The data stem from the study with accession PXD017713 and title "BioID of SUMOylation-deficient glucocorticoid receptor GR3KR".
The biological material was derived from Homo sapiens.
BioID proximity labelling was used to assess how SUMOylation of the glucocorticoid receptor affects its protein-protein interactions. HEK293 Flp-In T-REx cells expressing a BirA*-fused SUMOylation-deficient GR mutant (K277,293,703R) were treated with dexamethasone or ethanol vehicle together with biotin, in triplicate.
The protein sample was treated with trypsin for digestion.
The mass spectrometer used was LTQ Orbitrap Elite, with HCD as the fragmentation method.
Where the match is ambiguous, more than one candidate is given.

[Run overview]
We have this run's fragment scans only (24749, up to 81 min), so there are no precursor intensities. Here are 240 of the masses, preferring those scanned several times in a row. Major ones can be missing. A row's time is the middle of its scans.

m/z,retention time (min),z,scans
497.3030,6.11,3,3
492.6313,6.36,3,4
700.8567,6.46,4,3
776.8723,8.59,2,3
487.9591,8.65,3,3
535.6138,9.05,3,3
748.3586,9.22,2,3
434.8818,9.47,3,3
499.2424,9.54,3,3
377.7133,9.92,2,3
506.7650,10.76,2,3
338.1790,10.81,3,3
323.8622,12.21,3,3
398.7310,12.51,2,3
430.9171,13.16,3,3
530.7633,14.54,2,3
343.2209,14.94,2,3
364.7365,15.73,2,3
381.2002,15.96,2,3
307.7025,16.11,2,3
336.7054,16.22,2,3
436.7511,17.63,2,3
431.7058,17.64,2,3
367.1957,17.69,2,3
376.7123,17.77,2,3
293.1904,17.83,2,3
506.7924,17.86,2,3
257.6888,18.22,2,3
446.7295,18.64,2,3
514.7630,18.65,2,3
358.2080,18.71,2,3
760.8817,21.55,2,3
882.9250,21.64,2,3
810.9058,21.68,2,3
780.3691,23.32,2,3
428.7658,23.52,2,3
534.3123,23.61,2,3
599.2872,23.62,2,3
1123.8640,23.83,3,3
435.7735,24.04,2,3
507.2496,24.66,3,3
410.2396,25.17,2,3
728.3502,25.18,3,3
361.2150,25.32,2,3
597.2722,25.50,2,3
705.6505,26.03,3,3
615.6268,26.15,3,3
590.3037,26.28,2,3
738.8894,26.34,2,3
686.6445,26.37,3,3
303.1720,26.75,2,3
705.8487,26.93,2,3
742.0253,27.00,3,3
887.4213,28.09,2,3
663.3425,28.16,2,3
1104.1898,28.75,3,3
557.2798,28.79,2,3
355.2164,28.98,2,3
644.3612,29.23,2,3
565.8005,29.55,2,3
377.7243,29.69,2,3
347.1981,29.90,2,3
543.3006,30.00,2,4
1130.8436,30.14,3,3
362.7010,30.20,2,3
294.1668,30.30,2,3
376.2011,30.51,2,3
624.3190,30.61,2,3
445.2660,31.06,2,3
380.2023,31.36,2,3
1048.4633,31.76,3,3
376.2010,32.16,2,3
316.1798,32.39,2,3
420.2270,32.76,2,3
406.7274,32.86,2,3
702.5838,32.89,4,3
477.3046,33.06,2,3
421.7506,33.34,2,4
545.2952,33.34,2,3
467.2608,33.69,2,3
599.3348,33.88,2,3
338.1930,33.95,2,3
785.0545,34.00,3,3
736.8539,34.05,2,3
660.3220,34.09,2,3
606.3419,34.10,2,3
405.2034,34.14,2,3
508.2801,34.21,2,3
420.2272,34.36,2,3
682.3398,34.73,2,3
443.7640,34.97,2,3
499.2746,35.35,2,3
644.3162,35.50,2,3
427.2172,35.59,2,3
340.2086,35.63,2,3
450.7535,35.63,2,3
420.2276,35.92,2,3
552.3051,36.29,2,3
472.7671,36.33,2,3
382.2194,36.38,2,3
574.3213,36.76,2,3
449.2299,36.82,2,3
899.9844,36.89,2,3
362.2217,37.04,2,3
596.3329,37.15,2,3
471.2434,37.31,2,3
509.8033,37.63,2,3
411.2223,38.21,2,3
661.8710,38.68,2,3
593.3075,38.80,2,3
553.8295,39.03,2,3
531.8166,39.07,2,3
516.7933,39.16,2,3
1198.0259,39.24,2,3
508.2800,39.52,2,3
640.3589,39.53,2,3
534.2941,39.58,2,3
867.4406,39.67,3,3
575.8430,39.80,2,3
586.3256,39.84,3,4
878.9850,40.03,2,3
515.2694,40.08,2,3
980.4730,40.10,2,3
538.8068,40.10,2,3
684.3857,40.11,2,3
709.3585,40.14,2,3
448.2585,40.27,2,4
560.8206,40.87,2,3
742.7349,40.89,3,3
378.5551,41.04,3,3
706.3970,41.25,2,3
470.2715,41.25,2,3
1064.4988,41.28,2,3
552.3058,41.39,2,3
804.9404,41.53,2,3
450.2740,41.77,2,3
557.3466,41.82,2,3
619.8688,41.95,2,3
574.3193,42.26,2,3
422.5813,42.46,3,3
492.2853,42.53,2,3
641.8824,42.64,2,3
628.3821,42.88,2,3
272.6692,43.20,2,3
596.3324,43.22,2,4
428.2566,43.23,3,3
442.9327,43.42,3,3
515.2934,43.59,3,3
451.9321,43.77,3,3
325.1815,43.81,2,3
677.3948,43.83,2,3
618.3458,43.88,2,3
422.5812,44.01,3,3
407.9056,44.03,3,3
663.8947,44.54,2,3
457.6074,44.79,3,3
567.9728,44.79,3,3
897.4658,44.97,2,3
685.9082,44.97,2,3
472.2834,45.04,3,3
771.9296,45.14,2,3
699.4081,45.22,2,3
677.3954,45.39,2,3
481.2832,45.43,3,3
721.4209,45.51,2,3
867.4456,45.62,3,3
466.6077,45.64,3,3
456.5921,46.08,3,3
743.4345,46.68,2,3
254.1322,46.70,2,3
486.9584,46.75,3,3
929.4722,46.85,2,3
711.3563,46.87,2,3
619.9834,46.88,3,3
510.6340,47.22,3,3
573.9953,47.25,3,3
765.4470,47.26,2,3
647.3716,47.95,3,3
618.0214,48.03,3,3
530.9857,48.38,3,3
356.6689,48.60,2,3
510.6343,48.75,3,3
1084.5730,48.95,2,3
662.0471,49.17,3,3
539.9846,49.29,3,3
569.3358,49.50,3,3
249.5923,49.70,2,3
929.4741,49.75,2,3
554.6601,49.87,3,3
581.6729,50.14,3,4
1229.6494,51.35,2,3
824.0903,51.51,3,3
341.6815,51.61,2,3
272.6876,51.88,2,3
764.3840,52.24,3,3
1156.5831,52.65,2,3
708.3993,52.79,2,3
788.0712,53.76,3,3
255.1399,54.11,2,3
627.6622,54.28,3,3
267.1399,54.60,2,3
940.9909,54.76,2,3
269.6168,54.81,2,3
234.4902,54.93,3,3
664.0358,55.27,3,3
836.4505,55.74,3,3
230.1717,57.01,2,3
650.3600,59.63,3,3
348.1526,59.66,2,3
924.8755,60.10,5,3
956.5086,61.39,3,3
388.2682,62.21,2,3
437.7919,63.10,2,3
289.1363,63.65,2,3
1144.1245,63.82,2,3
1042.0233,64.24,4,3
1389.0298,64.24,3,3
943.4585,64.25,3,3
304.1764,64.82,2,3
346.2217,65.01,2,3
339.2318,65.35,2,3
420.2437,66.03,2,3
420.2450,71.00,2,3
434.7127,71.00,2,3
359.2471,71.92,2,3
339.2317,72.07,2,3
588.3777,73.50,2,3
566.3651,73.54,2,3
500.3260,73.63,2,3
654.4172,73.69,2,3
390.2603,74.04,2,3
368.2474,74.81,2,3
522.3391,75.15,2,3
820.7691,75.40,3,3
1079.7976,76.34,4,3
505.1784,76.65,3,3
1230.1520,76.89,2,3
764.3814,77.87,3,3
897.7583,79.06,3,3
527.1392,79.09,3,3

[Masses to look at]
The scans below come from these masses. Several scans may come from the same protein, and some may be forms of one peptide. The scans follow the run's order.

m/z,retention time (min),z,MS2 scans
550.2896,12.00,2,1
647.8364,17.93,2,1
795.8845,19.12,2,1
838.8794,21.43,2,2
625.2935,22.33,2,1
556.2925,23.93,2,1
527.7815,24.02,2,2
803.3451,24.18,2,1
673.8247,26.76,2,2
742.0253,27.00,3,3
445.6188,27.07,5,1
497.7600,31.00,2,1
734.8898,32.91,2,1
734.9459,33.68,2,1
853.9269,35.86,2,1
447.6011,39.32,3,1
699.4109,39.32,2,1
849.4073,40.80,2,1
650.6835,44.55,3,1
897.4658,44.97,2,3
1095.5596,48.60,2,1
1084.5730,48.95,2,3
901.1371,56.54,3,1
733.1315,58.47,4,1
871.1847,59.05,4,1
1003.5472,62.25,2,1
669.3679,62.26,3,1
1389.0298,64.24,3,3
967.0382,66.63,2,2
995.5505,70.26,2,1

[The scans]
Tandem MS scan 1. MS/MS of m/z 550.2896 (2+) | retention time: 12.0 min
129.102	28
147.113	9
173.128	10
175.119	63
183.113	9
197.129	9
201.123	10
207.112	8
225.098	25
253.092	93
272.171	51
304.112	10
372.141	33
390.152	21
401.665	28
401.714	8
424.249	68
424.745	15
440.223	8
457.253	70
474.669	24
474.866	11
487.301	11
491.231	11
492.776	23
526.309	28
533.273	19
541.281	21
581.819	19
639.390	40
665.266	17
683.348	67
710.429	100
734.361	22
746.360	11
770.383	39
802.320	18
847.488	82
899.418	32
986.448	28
Likeliest peptide: DHHALHLTR
Assignment confidence: 0.99
From: Methylcrotonoyl-CoA carboxylase beta chain, mitochondrial (MCCC2, Q9HCC0)
Interpreted peaks: y1 at 175.12, a2 at 225.10, b2 at 253.09, b3-H2O at 372.14, b3 at 390.15, y7 2+ at 424.25, y8 2+ at 492.78, y4 at 526.31, parent-H2O 2+ at 541.28, y5 at 639.39, y6 at 710.43, y7 at 847.49

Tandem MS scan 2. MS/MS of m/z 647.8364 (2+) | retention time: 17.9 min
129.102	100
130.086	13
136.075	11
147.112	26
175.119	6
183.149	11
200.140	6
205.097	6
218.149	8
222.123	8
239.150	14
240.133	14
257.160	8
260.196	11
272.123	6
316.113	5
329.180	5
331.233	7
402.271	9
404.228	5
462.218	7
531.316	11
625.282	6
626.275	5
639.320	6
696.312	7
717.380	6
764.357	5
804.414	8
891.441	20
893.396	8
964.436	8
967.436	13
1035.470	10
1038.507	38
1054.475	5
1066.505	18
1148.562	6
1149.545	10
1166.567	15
Likeliest peptide: KQFSSADEAALK
Assignment confidence: 0.99
From: Methylcrotonoyl-CoA carboxylase beta chain, mitochondrial (MCCC2, Q9HCC0)
Interpreted peaks: y1-H2O at 129.10, y1-NH3 at 130.09, y1 at 147.11, b2-H2O at 239.15, b2-NH3 at 240.13, b2 at 257.16, y2 at 260.20, internal EAA at 272.12, internal ADE at 316.11, y3 at 331.23, y4 at 402.27, b3 at 404.23, y5 at 531.32, parent-NH3 2+ at 639.32, y7 at 717.38, b7 at 764.36, y8 at 804.41, y9 at 891.44, b8 at 893.40, b9 at 964.44, b10 at 1035.47, y10 at 1038.51, b11 at 1148.56, y11-NH3 at 1149.55, y11 at 1166.57

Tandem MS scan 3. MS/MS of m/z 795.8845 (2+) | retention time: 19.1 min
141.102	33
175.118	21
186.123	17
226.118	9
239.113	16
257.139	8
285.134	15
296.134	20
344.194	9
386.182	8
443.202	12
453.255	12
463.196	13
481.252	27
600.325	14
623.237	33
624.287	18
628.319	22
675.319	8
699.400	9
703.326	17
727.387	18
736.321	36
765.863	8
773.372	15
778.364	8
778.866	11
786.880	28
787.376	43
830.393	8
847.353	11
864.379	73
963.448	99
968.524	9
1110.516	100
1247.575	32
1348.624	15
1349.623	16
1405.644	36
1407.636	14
Likeliest peptide: [Carbamidomethyl]-KGTHFVQLC[Carbamidomethyl]C[Carbamidomethyl]QR
Assignment confidence: 0.90
From: Methylcrotonoyl-CoA carboxylase beta chain, mitochondrial (MCCC2, Q9HCC0)
Interpreted peaks: y1 at 175.12, b1 at 186.12, b2-NH3 at 226.12, internal TH at 239.11, internal HF-CO at 257.14, internal HF at 285.13, internal GTH at 296.13, b3 at 344.19, internal THF at 386.18, internal GTHF at 443.20, a4 at 453.26, b4 at 481.25, a5 at 600.33, y4 at 623.24, y9 2+ at 624.29, b5 at 628.32, y11 2+ at 703.33, b6 at 727.39, y5 at 736.32, parent-H2O 2+ at 786.88, parent-NH3 2+ at 787.38, y6-NH3 at 847.35, y6 at 864.38, y7 at 963.45, b8 at 968.52, y8 at 1110.52, y9 at 1247.58, y10 at 1348.62, y10 13C at 1349.62, y11 at 1405.64

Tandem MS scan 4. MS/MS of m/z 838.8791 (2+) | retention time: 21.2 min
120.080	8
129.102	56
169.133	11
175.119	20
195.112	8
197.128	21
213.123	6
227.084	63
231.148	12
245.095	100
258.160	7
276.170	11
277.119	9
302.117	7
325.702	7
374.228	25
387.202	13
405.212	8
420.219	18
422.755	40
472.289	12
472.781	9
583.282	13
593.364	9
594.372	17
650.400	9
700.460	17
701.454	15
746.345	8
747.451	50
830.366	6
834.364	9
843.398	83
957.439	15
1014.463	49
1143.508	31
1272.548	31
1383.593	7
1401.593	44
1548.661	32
Likeliest peptide: KFEEEGNPYYSSAR
Assignment confidence: 0.99
From: Methylcrotonoyl-CoA carboxylase beta chain, mitochondrial (MCCC2, Q9HCC0)
Interpreted peaks: imm F at 120.08, y1 at 175.12, b2-H2O at 258.16, b2 at 276.17, internal FE at 277.12, b3-H2O at 387.20, b3 at 405.21, y4 at 420.22, y5 at 583.28, y6 at 746.35, parent-NH3 2+ at 830.37, b7 at 834.36, y7 at 843.40, y8 at 957.44, y9 at 1014.46, y10 at 1143.51, y11 at 1272.55, y12 at 1401.59, y13 at 1548.66

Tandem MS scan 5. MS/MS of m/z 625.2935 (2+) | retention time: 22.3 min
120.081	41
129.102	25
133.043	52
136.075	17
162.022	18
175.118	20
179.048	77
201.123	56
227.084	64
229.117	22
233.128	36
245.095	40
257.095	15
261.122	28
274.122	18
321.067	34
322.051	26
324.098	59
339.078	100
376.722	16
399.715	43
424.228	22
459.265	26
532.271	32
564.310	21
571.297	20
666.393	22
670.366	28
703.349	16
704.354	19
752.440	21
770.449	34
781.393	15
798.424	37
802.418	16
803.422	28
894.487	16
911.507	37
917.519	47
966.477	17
Likeliest peptide: KGTHFVQLC[Carbamidomethyl]C[Carbamidomethyl]
Assignment confidence: 0.99
From: Methylcrotonoyl-CoA carboxylase beta chain, mitochondrial (MCCC2, Q9HCC0)
Interpreted peaks: imm F at 120.08, imm C(cam) at 133.04, y1 at 179.05, y2-H2O at 321.07, y2 at 339.08, b7 2+ at 399.72, b4 at 424.23, b5 at 571.30, b6 at 670.37, b7-NH3 at 781.39, b7 at 798.42, b8-NH3 at 894.49, b8 at 911.51

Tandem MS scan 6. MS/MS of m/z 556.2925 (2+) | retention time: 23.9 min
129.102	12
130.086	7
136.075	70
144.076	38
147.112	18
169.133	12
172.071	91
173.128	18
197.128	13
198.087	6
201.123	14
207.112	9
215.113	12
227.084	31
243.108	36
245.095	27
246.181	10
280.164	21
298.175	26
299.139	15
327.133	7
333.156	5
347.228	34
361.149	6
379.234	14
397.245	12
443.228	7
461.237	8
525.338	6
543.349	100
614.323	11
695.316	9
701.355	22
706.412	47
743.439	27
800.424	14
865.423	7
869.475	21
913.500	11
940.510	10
Likeliest peptide: [Carbamidomethyl]-GGAYYPVTVK
Assignment confidence: 0.70
From: Methylcrotonoyl-CoA carboxylase beta chain, mitochondrial (MCCC2, Q9HCC0), if the peptide is right
Interpreted peaks: y1-H2O at 129.10, y1-NH3 at 130.09, imm Y at 136.08, a2 at 144.08, y1 at 147.11, internal PV-CO at 169.13, b2 at 172.07, internal VT-CO at 173.13, internal PV at 197.13, internal VT at 201.12, a3 at 215.11, b3 at 243.11, y2 at 246.18, internal PVT-H2O at 280.16, internal PVT at 298.18, internal YY-CO at 299.14, internal YY at 327.13, y3 at 347.23, internal PVTV at 397.25, internal YPVT at 461.24, y5-H2O at 525.34, y5 at 543.35, y6 at 706.41, y7 at 869.48, y8 at 940.51

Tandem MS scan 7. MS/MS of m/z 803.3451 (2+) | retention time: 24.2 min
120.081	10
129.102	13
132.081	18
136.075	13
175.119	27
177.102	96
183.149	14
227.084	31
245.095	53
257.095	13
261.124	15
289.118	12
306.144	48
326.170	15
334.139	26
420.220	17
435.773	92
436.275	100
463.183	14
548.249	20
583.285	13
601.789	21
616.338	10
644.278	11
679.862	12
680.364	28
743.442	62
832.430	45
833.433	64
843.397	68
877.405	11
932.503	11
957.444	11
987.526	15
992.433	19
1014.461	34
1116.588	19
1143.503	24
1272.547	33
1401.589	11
Relative to scan 4, the neutral mass is about 71.07 Da lighter. Shared peaks include that scan's y4, y5, y7, y8, y9, y10, y11 and y12. Shifted by that mass: scan 4's b3 to 334.14 (b2 here).
Likeliest peptide: [Carbamidomethyl]-FEEEGNPYYSSAR
Assignment confidence: 0.85
From: Methylcrotonoyl-CoA carboxylase beta chain, mitochondrial (MCCC2, Q9HCC0)
Interpreted peaks: imm F at 120.08, imm Y at 136.08, y1 at 175.12, a1 at 177.10, a2 at 306.14, b2 at 334.14, y4 at 420.22, b3 at 463.18, y5 at 583.29, y7 at 843.40, y8 at 957.44, y9 at 1014.46, y10 at 1143.50, y11 at 1272.55, y12 at 1401.59

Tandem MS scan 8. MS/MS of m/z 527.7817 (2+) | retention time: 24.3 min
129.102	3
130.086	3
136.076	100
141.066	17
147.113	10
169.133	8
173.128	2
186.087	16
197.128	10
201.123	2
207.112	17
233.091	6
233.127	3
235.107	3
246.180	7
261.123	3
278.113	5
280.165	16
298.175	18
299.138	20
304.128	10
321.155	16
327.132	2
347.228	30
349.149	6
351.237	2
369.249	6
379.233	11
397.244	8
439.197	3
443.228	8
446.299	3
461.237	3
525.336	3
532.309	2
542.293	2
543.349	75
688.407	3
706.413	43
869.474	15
Likeliest peptide: GGAYYPVTVK
Assignment confidence: 0.99
From: Methylcrotonoyl-CoA carboxylase beta chain, mitochondrial (MCCC2, Q9HCC0)
Interpreted peaks: y1-H2O at 129.10, y1-NH3 at 130.09, imm Y at 136.08, y1 at 147.11, internal PV-CO at 169.13, internal VT-CO at 173.13, b3 at 186.09, internal PV at 197.13, internal VT at 201.12, internal AY-CO at 207.11, internal YP-CO at 233.13, internal AY at 235.11, y2 at 246.18, internal YP at 261.12, internal PVT-H2O at 280.17, internal PVT at 298.18, internal YY-CO at 299.14, a4 at 321.16, internal YY at 327.13, y3 at 347.23, b4 at 349.15, internal PVTV at 397.24, y4 at 446.30, internal YPVT at 461.24, y5-H2O at 525.34, y5 at 543.35, y6-H2O at 688.41, y6 at 706.41, y7 at 869.47

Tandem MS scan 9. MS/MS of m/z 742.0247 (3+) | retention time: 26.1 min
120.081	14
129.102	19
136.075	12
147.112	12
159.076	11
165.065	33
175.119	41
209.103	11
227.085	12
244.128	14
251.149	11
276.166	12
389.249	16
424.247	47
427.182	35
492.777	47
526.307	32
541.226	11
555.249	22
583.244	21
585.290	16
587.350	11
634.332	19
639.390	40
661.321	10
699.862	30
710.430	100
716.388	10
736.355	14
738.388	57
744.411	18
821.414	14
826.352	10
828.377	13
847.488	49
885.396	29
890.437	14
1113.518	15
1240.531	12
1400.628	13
Likeliest peptide: unidentified

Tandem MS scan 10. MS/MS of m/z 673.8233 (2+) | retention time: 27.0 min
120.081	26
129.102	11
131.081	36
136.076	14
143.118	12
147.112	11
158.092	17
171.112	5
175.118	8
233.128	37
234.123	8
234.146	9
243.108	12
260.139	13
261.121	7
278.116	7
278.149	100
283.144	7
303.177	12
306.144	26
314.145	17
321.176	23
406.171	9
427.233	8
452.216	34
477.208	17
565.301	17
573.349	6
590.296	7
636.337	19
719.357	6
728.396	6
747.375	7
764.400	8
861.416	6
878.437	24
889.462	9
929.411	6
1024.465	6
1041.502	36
Likeliest peptide: [Carbamidomethyl]-TFYNQAIMSSK
Assignment confidence: 0.50
From: Methylcrotonoyl-CoA carboxylase beta chain, mitochondrial (MCCC2, Q9HCC0), if the peptide is right
Interpreted peaks: imm F at 120.08, y1-H2O at 129.10, a1 at 131.08, imm Y at 136.08, y1 at 147.11, y2 at 234.15, internal NQ at 243.11, a2 at 278.15, b2 at 306.14, internal NQA at 314.15, y3 at 321.18, internal YNQ at 406.17, internal NQAI at 427.23, y4 at 452.22, internal YNQA at 477.21, y5 at 565.30, y6 at 636.34, y7-NH3 at 747.38, y7 at 764.40, y8-NH3 at 861.42, y8 at 878.44, y9 at 1041.50

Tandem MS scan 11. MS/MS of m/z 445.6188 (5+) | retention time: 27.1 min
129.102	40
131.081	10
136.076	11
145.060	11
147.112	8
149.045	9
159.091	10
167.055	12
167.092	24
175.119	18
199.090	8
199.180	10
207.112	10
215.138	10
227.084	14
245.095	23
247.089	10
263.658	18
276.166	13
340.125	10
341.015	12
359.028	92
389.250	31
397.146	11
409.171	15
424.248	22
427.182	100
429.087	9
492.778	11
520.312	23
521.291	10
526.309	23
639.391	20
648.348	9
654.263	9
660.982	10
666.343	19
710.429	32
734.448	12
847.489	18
Likeliest peptide: SGVSDH[Carbamidomethyl]WALDDHHALHLTR
Assignment confidence: 0.25
Other candidates: [Carbamidomethyl]-SGVSDHWALDDHHALHLTR, probability 0.20; SGVSDHWALDDH[Carbamidomethyl]HALHLTR, probability 0.20
Positional isomers that this scan does not fully resolve.
From: Methylcrotonoyl-CoA carboxylase beta chain, mitochondrial (MCCC2, Q9HCC0), if the peptide is right
Interpreted peaks, taking the likeliest candidate: b2 at 145.06, imm W at 159.09, y1 at 175.12, y4 2+ at 263.66, y2 at 276.17, y3 at 389.25, internal SDH[Carbamidomethyl] at 397.15, y7 2+ at 424.25, y8 2+ at 492.78, y4 at 526.31, y5 at 639.39, y16 3+ at 660.98, y6 at 710.43, y7 at 847.49

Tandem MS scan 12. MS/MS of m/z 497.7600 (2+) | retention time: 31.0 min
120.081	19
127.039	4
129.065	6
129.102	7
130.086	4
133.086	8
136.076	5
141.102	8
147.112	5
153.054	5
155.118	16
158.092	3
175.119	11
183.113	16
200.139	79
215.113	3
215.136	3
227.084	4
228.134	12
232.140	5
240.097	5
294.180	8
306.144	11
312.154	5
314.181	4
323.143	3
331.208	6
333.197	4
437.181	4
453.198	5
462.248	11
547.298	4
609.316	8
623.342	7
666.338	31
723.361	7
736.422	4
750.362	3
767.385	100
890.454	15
Likeliest peptide: NITGFMVGR
Assignment confidence: 0.99
From: Methylcrotonoyl-CoA carboxylase beta chain, mitochondrial (MCCC2, Q9HCC0)
Interpreted peaks: imm F at 120.08, y1-NH3 at 158.09, y1 at 175.12, a2 at 200.14, y2-NH3 at 215.11, internal IT at 215.14, b2 at 228.13, y2 at 232.14, internal TGF at 306.14, b3-NH3 at 312.15, y3-NH3 at 314.18, y3 at 331.21, internal TGFM at 437.18, y4 at 462.25, y5 at 609.32, y6 at 666.34, y7-NH3 at 750.36, y7 at 767.39

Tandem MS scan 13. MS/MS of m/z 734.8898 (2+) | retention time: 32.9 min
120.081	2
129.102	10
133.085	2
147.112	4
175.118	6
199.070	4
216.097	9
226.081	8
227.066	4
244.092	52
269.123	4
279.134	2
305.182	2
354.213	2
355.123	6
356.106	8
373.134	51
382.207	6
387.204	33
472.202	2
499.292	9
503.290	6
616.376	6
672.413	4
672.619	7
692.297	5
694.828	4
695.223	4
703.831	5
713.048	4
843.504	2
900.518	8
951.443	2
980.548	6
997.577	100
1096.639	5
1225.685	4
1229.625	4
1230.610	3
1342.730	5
Likeliest peptide: NEEVPGGGIITGIGR
Assignment confidence: 0.99
From: Methylcrotonoyl-CoA carboxylase beta chain, mitochondrial (MCCC2, Q9HCC0)
Interpreted peaks: y1 at 175.12, a2 at 216.10, b2-H2O at 226.08, b2-NH3 at 227.07, b2 at 244.09, internal PGGG at 269.12, b3-H2O at 355.12, b3-NH3 at 356.11, b3 at 373.13, internal PGGGI at 382.21, b4 at 472.20, y11 2+ at 499.29, y5 at 503.29, y6 at 616.38, y9 at 843.50, y10 at 900.52, y11-NH3 at 980.55, y11 at 997.58, y12 at 1096.64, y13 at 1225.69

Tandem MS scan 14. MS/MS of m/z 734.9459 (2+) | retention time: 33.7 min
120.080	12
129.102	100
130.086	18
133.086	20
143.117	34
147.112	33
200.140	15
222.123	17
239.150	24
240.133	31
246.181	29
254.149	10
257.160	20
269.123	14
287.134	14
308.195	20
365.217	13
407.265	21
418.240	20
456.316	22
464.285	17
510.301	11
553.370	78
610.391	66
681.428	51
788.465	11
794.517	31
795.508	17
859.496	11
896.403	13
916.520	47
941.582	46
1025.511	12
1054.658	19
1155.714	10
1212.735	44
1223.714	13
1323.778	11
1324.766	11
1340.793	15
Likeliest peptide: KQGTIFLAGPPLVK
Assignment confidence: 0.99
From: Methylcrotonoyl-CoA carboxylase beta chain, mitochondrial (MCCC2, Q9HCC0)
Interpreted peaks: imm F at 120.08, y1-H2O at 129.10, y1-NH3 at 130.09, y1 at 147.11, b2-H2O at 239.15, b2-NH3 at 240.13, y2 at 246.18, b2 at 257.16, internal QGT-H2O at 269.12, internal QGT at 287.13, internal PPL at 308.20, internal GPPL at 365.22, internal PPLV at 407.27, y4 at 456.32, b5-H2O at 510.30, y5 at 553.37, y6 at 610.39, y7 at 681.43, b7 at 788.47, y8 at 794.52, b8 at 859.50, b9 at 916.52, y9 at 941.58, y10 at 1054.66, y11 at 1155.71, y12 at 1212.74, b12 at 1223.71, y13 at 1340.79

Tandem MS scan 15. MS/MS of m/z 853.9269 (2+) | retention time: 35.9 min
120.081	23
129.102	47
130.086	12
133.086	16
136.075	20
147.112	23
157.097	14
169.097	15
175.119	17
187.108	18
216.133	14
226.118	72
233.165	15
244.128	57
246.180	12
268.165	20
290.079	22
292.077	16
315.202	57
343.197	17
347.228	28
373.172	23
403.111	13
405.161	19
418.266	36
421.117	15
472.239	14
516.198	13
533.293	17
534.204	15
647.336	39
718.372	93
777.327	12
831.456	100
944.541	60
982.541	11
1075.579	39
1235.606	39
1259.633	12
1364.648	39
Likeliest peptide: VSGVEC[Carbamidomethyl]MIIANDATVK
Assignment confidence: 0.99
From: Methylcrotonoyl-CoA carboxylase beta chain, mitochondrial (MCCC2, Q9HCC0)
Interpreted peaks: y1-H2O at 129.10, y1-NH3 at 130.09, y1 at 147.11, internal GV at 157.10, b2-H2O at 169.10, b2 at 187.11, a3 at 216.13, b3-H2O at 226.12, b3 at 244.13, y2 at 246.18, internal EC[Carbamidomethyl] at 290.08, internal C[Carbamidomethyl]M at 292.08, a4 at 315.20, b4 at 343.20, y3 at 347.23, internal SGVE at 373.17, internal EC[Carbamidomethyl]M-H2O at 403.11, internal C[Carbamidomethyl]MI at 405.16, y4 at 418.27, internal EC[Carbamidomethyl]M at 421.12, b5 at 472.24, y5 at 533.29, internal EC[Carbamidomethyl]MI at 534.20, y6 at 647.34, y7 at 718.37, y8 at 831.46, y9 at 944.54, y10 at 1075.58, y11 at 1235.61, y12 at 1364.65

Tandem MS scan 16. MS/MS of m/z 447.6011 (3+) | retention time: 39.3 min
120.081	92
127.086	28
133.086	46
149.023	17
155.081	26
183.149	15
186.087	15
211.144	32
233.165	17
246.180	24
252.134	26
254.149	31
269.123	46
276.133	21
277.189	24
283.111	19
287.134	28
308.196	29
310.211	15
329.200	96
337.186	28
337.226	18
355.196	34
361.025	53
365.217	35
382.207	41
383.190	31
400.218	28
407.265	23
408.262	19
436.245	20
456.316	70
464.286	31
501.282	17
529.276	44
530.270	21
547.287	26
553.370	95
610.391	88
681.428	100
Against scan 14, this peptide measures about 128.10 Da lighter. Recurring here: scan 14's y2, y4, y5, y6 and y7.
Likeliest peptide: QGTIFLAGPPLVK
Assignment confidence: 0.99
From: Methylcrotonoyl-CoA carboxylase beta chain, mitochondrial (MCCC2, Q9HCC0)
Interpreted peaks: imm F at 120.08, internal GP-CO at 127.09, internal GP at 155.08, internal PL-CO at 183.15, b2 at 186.09, internal PL at 211.14, y2 at 246.18, internal GPP at 252.13, b3-H2O at 269.12, y5 2+ at 277.19, b3 at 287.13, internal PPL at 308.20, internal PLV at 310.21, internal GPPL at 365.22, b4-H2O at 382.21, b4-NH3 at 383.19, b4 at 400.22, internal PPLV at 407.27, y4 at 456.32, b5-H2O at 529.28, b5 at 547.29, y5 at 553.37, y6 at 610.39, y7 at 681.43

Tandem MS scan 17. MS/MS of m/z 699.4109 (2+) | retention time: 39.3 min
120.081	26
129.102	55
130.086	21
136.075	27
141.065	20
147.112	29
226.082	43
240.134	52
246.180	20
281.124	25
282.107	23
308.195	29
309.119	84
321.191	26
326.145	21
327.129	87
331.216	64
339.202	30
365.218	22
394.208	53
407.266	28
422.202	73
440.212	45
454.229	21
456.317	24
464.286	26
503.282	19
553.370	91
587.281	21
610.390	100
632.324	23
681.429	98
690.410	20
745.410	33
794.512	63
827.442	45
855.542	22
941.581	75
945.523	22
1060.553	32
Likeliest peptide: not identified

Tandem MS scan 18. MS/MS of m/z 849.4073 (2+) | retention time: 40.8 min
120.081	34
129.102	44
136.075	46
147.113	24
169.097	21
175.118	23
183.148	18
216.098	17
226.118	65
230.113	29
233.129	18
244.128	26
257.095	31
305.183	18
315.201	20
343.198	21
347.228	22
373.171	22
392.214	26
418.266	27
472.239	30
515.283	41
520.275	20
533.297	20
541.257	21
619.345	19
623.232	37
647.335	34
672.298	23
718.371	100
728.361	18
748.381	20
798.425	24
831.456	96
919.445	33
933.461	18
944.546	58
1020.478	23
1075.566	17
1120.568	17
Compared with scan 15, the neutral mass is about 9.04 Da lighter. The peaks in common include scan 15's y1, y3, y4, y5, y6, y7, y8 and y9.
Likeliest peptide: VSGVEC[Trioxidation]MIIANDATVK
Assignment confidence: 0.90
From: Methylcrotonoyl-CoA carboxylase beta chain, mitochondrial (MCCC2, Q9HCC0)
Interpreted peaks: y1-H2O at 129.10, y1 at 147.11, b2-H2O at 169.10, b3-H2O at 226.12, b3 at 244.13, a4 at 315.20, b4 at 343.20, y3 at 347.23, internal SGVE at 373.17, y4 at 418.27, b5 at 472.24, y5-H2O at 515.28, y5 at 533.30, b6 at 623.23, y6 at 647.34, y7 at 718.37, y8 at 831.46, y9 at 944.55

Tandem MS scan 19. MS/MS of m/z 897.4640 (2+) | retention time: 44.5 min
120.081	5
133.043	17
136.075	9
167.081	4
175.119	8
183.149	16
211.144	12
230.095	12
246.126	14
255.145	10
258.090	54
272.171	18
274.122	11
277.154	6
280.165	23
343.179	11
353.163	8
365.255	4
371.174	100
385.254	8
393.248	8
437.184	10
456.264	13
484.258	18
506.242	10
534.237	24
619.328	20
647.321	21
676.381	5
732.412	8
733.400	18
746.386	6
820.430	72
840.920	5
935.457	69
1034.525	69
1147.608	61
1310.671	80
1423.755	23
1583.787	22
Likeliest peptide: LPC[Carbamidomethyl]IYLVDSGGAYLPR
Assignment confidence: 0.99
From: Methylcrotonoyl-CoA carboxylase beta chain, mitochondrial (MCCC2, Q9HCC0)
Interpreted peaks: imm C(cam) at 133.04, imm Y at 136.08, y1 at 175.12, a2 at 183.15, b2 at 211.14, internal PC[Carbamidomethyl]-CO at 230.10, internal C[Carbamidomethyl]I-CO at 246.13, y2-NH3 at 255.15, internal PC[Carbamidomethyl] at 258.09, y2 at 272.17, internal C[Carbamidomethyl]I at 274.12, internal IY at 277.15, a3 at 343.18, b3-H2O at 353.16, b3 at 371.17, y3 at 385.25, internal C[Carbamidomethyl]IY at 437.18, a4 at 456.26, b4 at 484.26, internal PC[Carbamidomethyl]IY at 534.24, a5 at 619.33, b5 at 647.32, y6 at 676.38, y7 at 733.40, internal PC[Carbamidomethyl]IYLV at 746.39, y8 at 820.43, y15 2+ at 840.92, y9 at 935.46, y10 at 1034.53, y11 at 1147.61, y12 at 1310.67, y13 at 1423.76, y14 at 1583.79

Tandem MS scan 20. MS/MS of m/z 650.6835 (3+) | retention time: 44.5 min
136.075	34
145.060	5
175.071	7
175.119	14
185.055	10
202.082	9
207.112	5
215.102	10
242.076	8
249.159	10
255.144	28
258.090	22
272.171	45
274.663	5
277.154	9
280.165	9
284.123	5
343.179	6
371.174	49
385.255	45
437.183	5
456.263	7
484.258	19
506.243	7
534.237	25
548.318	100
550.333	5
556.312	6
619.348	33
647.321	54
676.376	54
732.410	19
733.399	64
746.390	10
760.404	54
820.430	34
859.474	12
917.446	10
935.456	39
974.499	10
Compared with scan 19, this peptide measures about 156.12 Da heavier. The peaks in common include that scan's y1, y2, y3, y6, y7, y8 and y9.
Likeliest peptide: RLPC[Carbamidomethyl]IYLVDSGGAYLPR
Assignment confidence: 0.90
From: Methylcrotonoyl-CoA carboxylase beta chain, mitochondrial (MCCC2, Q9HCC0)
Interpreted peaks: imm Y at 136.08, internal SG at 145.06, y1 at 175.12, internal SGG at 202.08, internal VD at 215.10, internal IY-CO at 249.16, y2-NH3 at 255.14, internal PC[Carbamidomethyl] at 258.09, y2 at 272.17, y4 2+ at 274.66, internal IY at 277.15, internal LPC[Carbamidomethyl] at 371.17, y3 at 385.26, internal C[Carbamidomethyl]IY at 437.18, internal LPC[Carbamidomethyl]I at 484.26, internal PC[Carbamidomethyl]IY at 534.24, y4 at 548.32, y12-NH3 2+ at 647.32, y6 at 676.38, y7 at 733.40, internal PC[Carbamidomethyl]IYLV at 746.39, y8 at 820.43, y9-H2O at 917.45, y9 at 935.46

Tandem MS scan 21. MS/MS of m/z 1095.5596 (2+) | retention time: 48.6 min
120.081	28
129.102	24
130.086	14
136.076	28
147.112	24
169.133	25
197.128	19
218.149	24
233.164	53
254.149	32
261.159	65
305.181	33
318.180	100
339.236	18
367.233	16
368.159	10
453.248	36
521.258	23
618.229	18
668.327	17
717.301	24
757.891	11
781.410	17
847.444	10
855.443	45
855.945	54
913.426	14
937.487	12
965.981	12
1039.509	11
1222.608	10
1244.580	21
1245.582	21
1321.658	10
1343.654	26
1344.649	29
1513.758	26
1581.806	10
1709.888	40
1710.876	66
Likeliest peptide: no peptide assigned

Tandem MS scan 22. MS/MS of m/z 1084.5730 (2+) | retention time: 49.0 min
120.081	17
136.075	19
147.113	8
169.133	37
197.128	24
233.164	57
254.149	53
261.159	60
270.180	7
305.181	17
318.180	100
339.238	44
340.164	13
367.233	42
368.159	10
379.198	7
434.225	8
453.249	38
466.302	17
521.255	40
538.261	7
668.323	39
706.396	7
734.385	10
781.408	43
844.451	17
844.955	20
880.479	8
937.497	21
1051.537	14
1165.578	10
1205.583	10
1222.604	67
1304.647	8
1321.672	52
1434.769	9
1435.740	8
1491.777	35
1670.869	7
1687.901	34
Likeliest peptide: IFGYPVGIVGNNGVLFSESAK
Assignment confidence: 0.99
From: Methylcrotonoyl-CoA carboxylase beta chain, mitochondrial (MCCC2, Q9HCC0)
Interpreted peaks: imm F at 120.08, imm Y at 136.08, y1 at 147.11, internal PV-CO at 169.13, internal PV at 197.13, a2 at 233.16, internal PVG at 254.15, b2 at 261.16, internal VGI at 270.18, y3 at 305.18, b3 at 318.18, internal PVGI at 367.23, internal FGY at 368.16, y4 at 434.23, internal PVGIV at 466.30, y5 at 521.26, y6 at 668.32, b7 at 734.39, y7 at 781.41, y17 2+ at 844.45, y17 2+ 13C at 844.96, y8 at 880.48, y9 at 937.50, y10 at 1051.54, y11 at 1165.58, y12-NH3 at 1205.58, y12 at 1222.60, y13-NH3 at 1304.65, y13 at 1321.67, y15 at 1491.78, y17-NH3 at 1670.87, y17 at 1687.90

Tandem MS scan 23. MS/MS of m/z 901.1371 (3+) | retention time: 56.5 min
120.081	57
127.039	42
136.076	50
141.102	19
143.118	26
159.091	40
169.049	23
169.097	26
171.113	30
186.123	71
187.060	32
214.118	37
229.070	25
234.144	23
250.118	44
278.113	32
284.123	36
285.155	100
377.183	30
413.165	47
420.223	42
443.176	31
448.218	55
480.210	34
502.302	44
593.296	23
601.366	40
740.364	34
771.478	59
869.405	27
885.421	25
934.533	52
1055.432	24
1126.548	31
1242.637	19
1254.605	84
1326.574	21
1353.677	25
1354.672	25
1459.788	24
Likeliest peptide: VTIEPSEEPLFPADELYGIVGANLK
Assignment confidence: 0.90
From: Methylcrotonoyl-CoA carboxylase beta chain, mitochondrial (MCCC2, Q9HCC0)
Interpreted peaks: imm F at 120.08, imm Y at 136.08, internal PAD at 284.12, internal EPSE at 443.18, y5 at 502.30, y6 at 601.37, y8 at 771.48, b8 at 885.42, y9 at 934.53, b11 at 1242.64, y14 at 1459.79

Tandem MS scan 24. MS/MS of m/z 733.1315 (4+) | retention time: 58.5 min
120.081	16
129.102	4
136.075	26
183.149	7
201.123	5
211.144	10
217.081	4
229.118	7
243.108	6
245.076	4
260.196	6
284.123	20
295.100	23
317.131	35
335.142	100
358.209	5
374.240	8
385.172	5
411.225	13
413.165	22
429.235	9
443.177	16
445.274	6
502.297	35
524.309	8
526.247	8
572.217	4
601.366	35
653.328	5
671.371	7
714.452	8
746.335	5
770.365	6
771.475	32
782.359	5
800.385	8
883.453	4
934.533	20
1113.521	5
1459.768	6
Compared with scan 23, this peptide measures about 228.11 Da heavier. Shared peaks include scan 23's y5, y6, y8, y9 and y14. Moved by the same mass: that scan's b8 to 1113.52 (b10 here).
Likeliest peptide: LDVTIEPSEEPLFPADELYGIVGANLK
Assignment confidence: 0.99
From: Methylcrotonoyl-CoA carboxylase beta chain, mitochondrial (MCCC2, Q9HCC0)
Interpreted peaks: imm F at 120.08, y1-H2O at 129.10, imm Y at 136.08, internal PL-CO at 183.15, a2 at 201.12, internal PL at 211.14, internal SE at 217.08, b2 at 229.12, internal GAN at 243.11, internal DE at 245.08, y2 at 260.20, internal PAD at 284.12, internal PLF at 358.21, y3 at 374.24, b4-H2O at 411.23, internal PADE at 413.17, b4 at 429.24, internal EPSE at 443.18, y4 at 445.27, y5 at 502.30, y10 2+ at 524.31, internal PADEL at 526.25, y6 at 601.37, b6 at 671.37, y7 at 714.45, y8 at 771.48, y9 at 934.53, b10 at 1113.52, y14 at 1459.77

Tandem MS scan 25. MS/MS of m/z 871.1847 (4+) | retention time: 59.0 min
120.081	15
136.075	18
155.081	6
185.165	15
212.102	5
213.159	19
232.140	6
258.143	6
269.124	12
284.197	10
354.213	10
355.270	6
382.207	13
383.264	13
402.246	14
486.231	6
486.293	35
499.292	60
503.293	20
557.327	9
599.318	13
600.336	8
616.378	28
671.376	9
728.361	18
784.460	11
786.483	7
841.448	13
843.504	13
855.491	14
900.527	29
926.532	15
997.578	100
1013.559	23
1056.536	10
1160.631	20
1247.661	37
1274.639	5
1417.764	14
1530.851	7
Against scan 13, the neutral mass is about 2012.94 Da heavier. Recurring here: that scan's y5, y6, y9, y10, y11 and y11 2+.
Likeliest peptide: PGSPFLELSQFAGYQLYDNEEVPGGGIITGIGR
Assignment confidence: 0.90
From: Methylcrotonoyl-CoA carboxylase beta chain, mitochondrial (MCCC2, Q9HCC0)
Interpreted peaks: imm F at 120.08, imm Y at 136.08, b2 at 155.08, internal PGG at 212.10, y2 at 232.14, internal PGGG at 269.12, internal GII at 284.20, internal PGGGI at 382.21, y4 at 402.25, b5 at 486.23, y11 2+ at 499.29, y5 at 503.29, b6 at 599.32, internal PFLEL at 600.34, y6 at 616.38, b7 at 728.36, y8 at 786.48, b8 at 841.45, y9 at 843.50, y10 at 900.53, y11 at 997.58, b10 at 1056.54, b12 at 1274.64

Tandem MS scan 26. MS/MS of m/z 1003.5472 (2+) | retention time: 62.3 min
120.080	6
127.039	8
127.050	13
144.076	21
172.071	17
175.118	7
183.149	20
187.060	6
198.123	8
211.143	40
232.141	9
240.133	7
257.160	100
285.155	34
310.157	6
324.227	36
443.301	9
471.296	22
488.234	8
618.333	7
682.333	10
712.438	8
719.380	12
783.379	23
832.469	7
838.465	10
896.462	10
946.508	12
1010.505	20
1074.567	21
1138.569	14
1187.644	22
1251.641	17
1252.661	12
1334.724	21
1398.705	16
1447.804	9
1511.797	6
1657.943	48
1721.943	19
Likeliest peptide: [Carbamidomethyl]-NIPLLFLQNITGFM[Oxidation]VGR
Assignment confidence: 0.85
From: Methylcrotonoyl-CoA carboxylase beta chain, mitochondrial (MCCC2, Q9HCC0)
Interpreted peaks: imm F at 120.08, a1 at 144.08, b1 at 172.07, y1 at 175.12, internal IP-CO at 183.15, internal IP at 211.14, y2 at 232.14, a2 at 257.16, b2 at 285.16, internal IPL at 324.23, internal PLLF at 471.30, y6-CH4SO at 618.33, y6 at 682.33, internal PLLFLQ at 712.44, y7-CH4SO at 719.38, y7 at 783.38, y8-CH4SO at 832.47, y8 at 896.46, y9-CH4SO at 946.51, y9 at 1010.51, y10-CH4SO at 1074.57, y10 at 1138.57, y11-CH4SO at 1187.64, y11 at 1251.64, y12-CH4SO at 1334.72, y12 at 1398.71, y13-CH4SO at 1447.80, y13 at 1511.80, y15-CH4SO at 1657.94, y15 at 1721.94

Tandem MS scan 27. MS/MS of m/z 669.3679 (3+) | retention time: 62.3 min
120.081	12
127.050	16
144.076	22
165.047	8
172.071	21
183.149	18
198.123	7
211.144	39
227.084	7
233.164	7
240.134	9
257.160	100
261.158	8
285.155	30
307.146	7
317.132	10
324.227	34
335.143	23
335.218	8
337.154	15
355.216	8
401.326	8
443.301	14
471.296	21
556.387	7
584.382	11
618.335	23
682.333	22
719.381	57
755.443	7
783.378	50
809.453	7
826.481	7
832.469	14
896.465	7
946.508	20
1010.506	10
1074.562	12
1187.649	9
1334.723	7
Likeliest peptide: [Carbamidomethyl]-NIPLLFLQNITGFM[Oxidation]VGR
Assignment confidence: 0.40
From: Methylcrotonoyl-CoA carboxylase beta chain, mitochondrial (MCCC2, Q9HCC0), if the peptide is right
Interpreted peaks: imm F at 120.08, a1 at 144.08, b1 at 172.07, a2 at 257.16, b2 at 285.16, internal IPL at 324.23, internal PLLF at 471.30, internal PLLFL at 584.38, y6-CH4SO at 618.34, y6 at 682.33, y7-CH4SO at 719.38, b6 at 755.44, y7 at 783.38, y8-CH4SO at 832.47, y8 at 896.47, y9-CH4SO at 946.51, y9 at 1010.51, y10-CH4SO at 1074.56, y11-CH4SO at 1187.65, y12-CH4SO at 1334.72

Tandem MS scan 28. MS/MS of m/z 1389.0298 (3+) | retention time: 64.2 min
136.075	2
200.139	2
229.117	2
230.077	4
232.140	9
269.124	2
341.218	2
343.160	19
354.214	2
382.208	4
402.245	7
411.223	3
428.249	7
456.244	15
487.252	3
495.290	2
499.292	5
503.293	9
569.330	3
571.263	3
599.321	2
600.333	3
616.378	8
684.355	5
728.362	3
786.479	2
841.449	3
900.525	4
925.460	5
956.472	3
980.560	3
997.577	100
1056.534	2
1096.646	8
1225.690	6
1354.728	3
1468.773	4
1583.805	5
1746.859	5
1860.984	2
Against scan 25, this peptide measures about 683.36 Da heavier. Recurring here: that scan's y2, y4, y5, y6, y8, y10, y11 and y11 2+.
Likeliest peptide: IDNLIDPGSPFLELSQFAGYQLYDNEEVPGGGIITGIGR
Assignment confidence: 0.99
From: Methylcrotonoyl-CoA carboxylase beta chain, mitochondrial (MCCC2, Q9HCC0)
Interpreted peaks: imm Y at 136.08, b2 at 229.12, internal DN at 230.08, y2 at 232.14, internal PGGG at 269.12, internal NLI at 341.22, b3 at 343.16, internal PGGGI at 382.21, y4 at 402.25, a4 at 428.25, b4 at 456.24, internal PFLE at 487.25, internal PGGGII at 495.29, y11 2+ at 499.29, y5 at 503.29, b5 at 569.33, internal PGSPFL at 599.32, y6 at 616.38, b6 at 684.36, y8 at 786.48, y10 at 900.53, b9 at 925.46, y11-NH3 at 980.56, y11 at 997.58, y12 at 1096.65, y13 at 1225.69, y14 at 1354.73, y15 at 1468.77, y16 at 1583.81, y17 at 1746.86

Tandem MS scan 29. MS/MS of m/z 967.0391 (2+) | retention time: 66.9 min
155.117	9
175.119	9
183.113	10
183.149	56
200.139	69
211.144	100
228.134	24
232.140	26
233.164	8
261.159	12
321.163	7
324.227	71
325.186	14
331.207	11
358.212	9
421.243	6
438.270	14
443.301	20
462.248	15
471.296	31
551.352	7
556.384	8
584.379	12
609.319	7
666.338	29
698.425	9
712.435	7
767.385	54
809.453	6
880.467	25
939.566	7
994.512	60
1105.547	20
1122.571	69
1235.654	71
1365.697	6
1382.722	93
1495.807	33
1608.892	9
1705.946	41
Against scan 26, this peptide measures about 73.02 Da lighter. Shared peaks include that scan's y1 and y2. Moved by the same mass: scan 26's y6 to 609.32 (y5 here).
Likeliest peptide: NIPLLFLQNITGFMVGR
Assignment confidence: 0.99
From: Methylcrotonoyl-CoA carboxylase beta chain, mitochondrial (MCCC2, Q9HCC0)
Interpreted peaks: y1 at 175.12, internal IP-CO at 183.15, a2 at 200.14, internal IP at 211.14, b2 at 228.13, y2 at 232.14, internal LF-CO at 233.16, internal LF at 261.16, internal IPL at 324.23, b3 at 325.19, y3 at 331.21, b4-NH3 at 421.24, b4 at 438.27, y4 at 462.25, internal PLLF at 471.30, b5 at 551.35, internal PLLFL at 584.38, y5 at 609.32, y6 at 666.34, b6 at 698.43, internal PLLFLQ at 712.44, y7 at 767.39, y8 at 880.47, b8 at 939.57, y9 at 994.51, y10-NH3 at 1105.55, y10 at 1122.57, y11 at 1235.65, y12-NH3 at 1365.70, y12 at 1382.72, y13 at 1495.81, y14 at 1608.89, y15 at 1705.95

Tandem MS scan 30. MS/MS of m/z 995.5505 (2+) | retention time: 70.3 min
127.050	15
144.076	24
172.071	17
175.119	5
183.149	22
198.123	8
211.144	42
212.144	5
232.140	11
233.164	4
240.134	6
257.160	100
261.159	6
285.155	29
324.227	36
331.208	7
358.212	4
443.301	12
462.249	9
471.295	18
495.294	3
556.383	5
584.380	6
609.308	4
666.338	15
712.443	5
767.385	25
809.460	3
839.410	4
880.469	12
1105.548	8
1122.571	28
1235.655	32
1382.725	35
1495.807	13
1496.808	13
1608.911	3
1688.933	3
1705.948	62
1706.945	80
Against scan 29, this peptide measures about 57.02 Da heavier. Recurring here: that scan's y6, y7, y8, y10, y11, y12, y13 and y15. Moved by the same mass: that scan's b2 to 285.16, b4 to 495.29.
Likeliest peptide: [Carbamidomethyl]-NIPLLFLQNITGFMVGR
Assignment confidence: 0.85
From: Methylcrotonoyl-CoA carboxylase beta chain, mitochondrial (MCCC2, Q9HCC0)
Interpreted peaks: a1 at 144.08, b1 at 172.07, y1 at 175.12, internal IP-CO at 183.15, internal IP at 211.14, y2 at 232.14, internal LF-CO at 233.16, a2 at 257.16, internal LF at 261.16, b2 at 285.16, internal IPL at 324.23, y3 at 331.21, y4 at 462.25, internal PLLF at 471.30, b4 at 495.29, internal PLLFL at 584.38, y6 at 666.34, internal PLLFLQ at 712.44, y7 at 767.39, y8 at 880.47, y10-NH3 at 1105.55, y10 at 1122.57, y11 at 1235.66, y12 at 1382.73, y13 at 1495.81, y13 13C at 1496.81, y15 at 1705.95, y15 13C at 1706.95

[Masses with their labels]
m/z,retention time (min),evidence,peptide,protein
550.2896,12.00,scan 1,DHHALHLTR,MCCC2
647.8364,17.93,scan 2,KQFSSADEAALK,MCCC2
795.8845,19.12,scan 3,[Carbamidomethyl]-KGTHFVQLC[Carbamidomethyl]C[Carbamidomethyl]QR,MCCC2
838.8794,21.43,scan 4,KFEEEGNPYYSSAR,MCCC2
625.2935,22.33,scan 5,KGTHFVQLC[Carbamidomethyl]C[Carbamidomethyl],MCCC2
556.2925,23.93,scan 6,[Carbamidomethyl]-GGAYYPVTVK (uncertain),"MCCC2, if the peptide is right"
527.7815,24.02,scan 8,GGAYYPVTVK,MCCC2
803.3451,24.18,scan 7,[Carbamidomethyl]-FEEEGNPYYSSAR,MCCC2
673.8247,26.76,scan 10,[Carbamidomethyl]-TFYNQAIMSSK (uncertain),"MCCC2, if the peptide is right"
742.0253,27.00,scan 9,not assigned,-
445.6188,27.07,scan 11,SGVSDH[Carbamidomethyl]WALDDHHALHLTR (only a guess),"MCCC2, if the peptide is right"
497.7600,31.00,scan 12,NITGFMVGR,MCCC2
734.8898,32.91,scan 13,NEEVPGGGIITGIGR,MCCC2
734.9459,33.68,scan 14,KQGTIFLAGPPLVK,MCCC2
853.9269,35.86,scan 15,VSGVEC[Carbamidomethyl]MIIANDATVK,MCCC2
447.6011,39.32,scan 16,QGTIFLAGPPLVK,MCCC2
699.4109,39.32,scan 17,not assigned,-
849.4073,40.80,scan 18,VSGVEC[Trioxidation]MIIANDATVK,MCCC2
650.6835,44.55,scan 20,RLPC[Carbamidomethyl]IYLVDSGGAYLPR,MCCC2
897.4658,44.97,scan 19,LPC[Carbamidomethyl]IYLVDSGGAYLPR,MCCC2
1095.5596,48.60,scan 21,not assigned,-
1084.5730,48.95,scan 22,IFGYPVGIVGNNGVLFSESAK,MCCC2
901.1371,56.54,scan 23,VTIEPSEEPLFPADELYGIVGANLK,MCCC2
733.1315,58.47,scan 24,LDVTIEPSEEPLFPADELYGIVGANLK,MCCC2
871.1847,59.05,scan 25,PGSPFLELSQFAGYQLYDNEEVPGGGIITGIGR,MCCC2
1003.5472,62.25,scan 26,[Carbamidomethyl]-NIPLLFLQNITGFM[Oxidation]VGR,MCCC2
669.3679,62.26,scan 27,[Carbamidomethyl]-NIPLLFLQNITGFM[Oxidation]VGR (only a guess),"MCCC2, if the peptide is right"
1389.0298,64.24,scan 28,IDNLIDPGSPFLELSQFAGYQLYDNEEVPGGGIITGIGR,MCCC2
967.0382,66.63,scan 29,NIPLLFLQNITGFMVGR,MCCC2
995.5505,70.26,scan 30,[Carbamidomethyl]-NIPLLFLQNITGFMVGR,MCCC2

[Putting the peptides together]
- Scans 1, 2, 3, 4, 5, 7, 8, 12, 13, 14, 15, 16, 18, 19, 20, 22, 23, 24, 25, 26, 28, 29 and 30: 20 peptides of Methylcrotonoyl-CoA carboxylase beta chain, mitochondrial (MCCC2, Q9HCC0). These scans cover residues 87-151, 164-180, 235-248, 280-288, 300-326, 362-411, 495-506 and 512-525 of its 563 residues. Scans 6, 10, 11 and 27 may belong here too.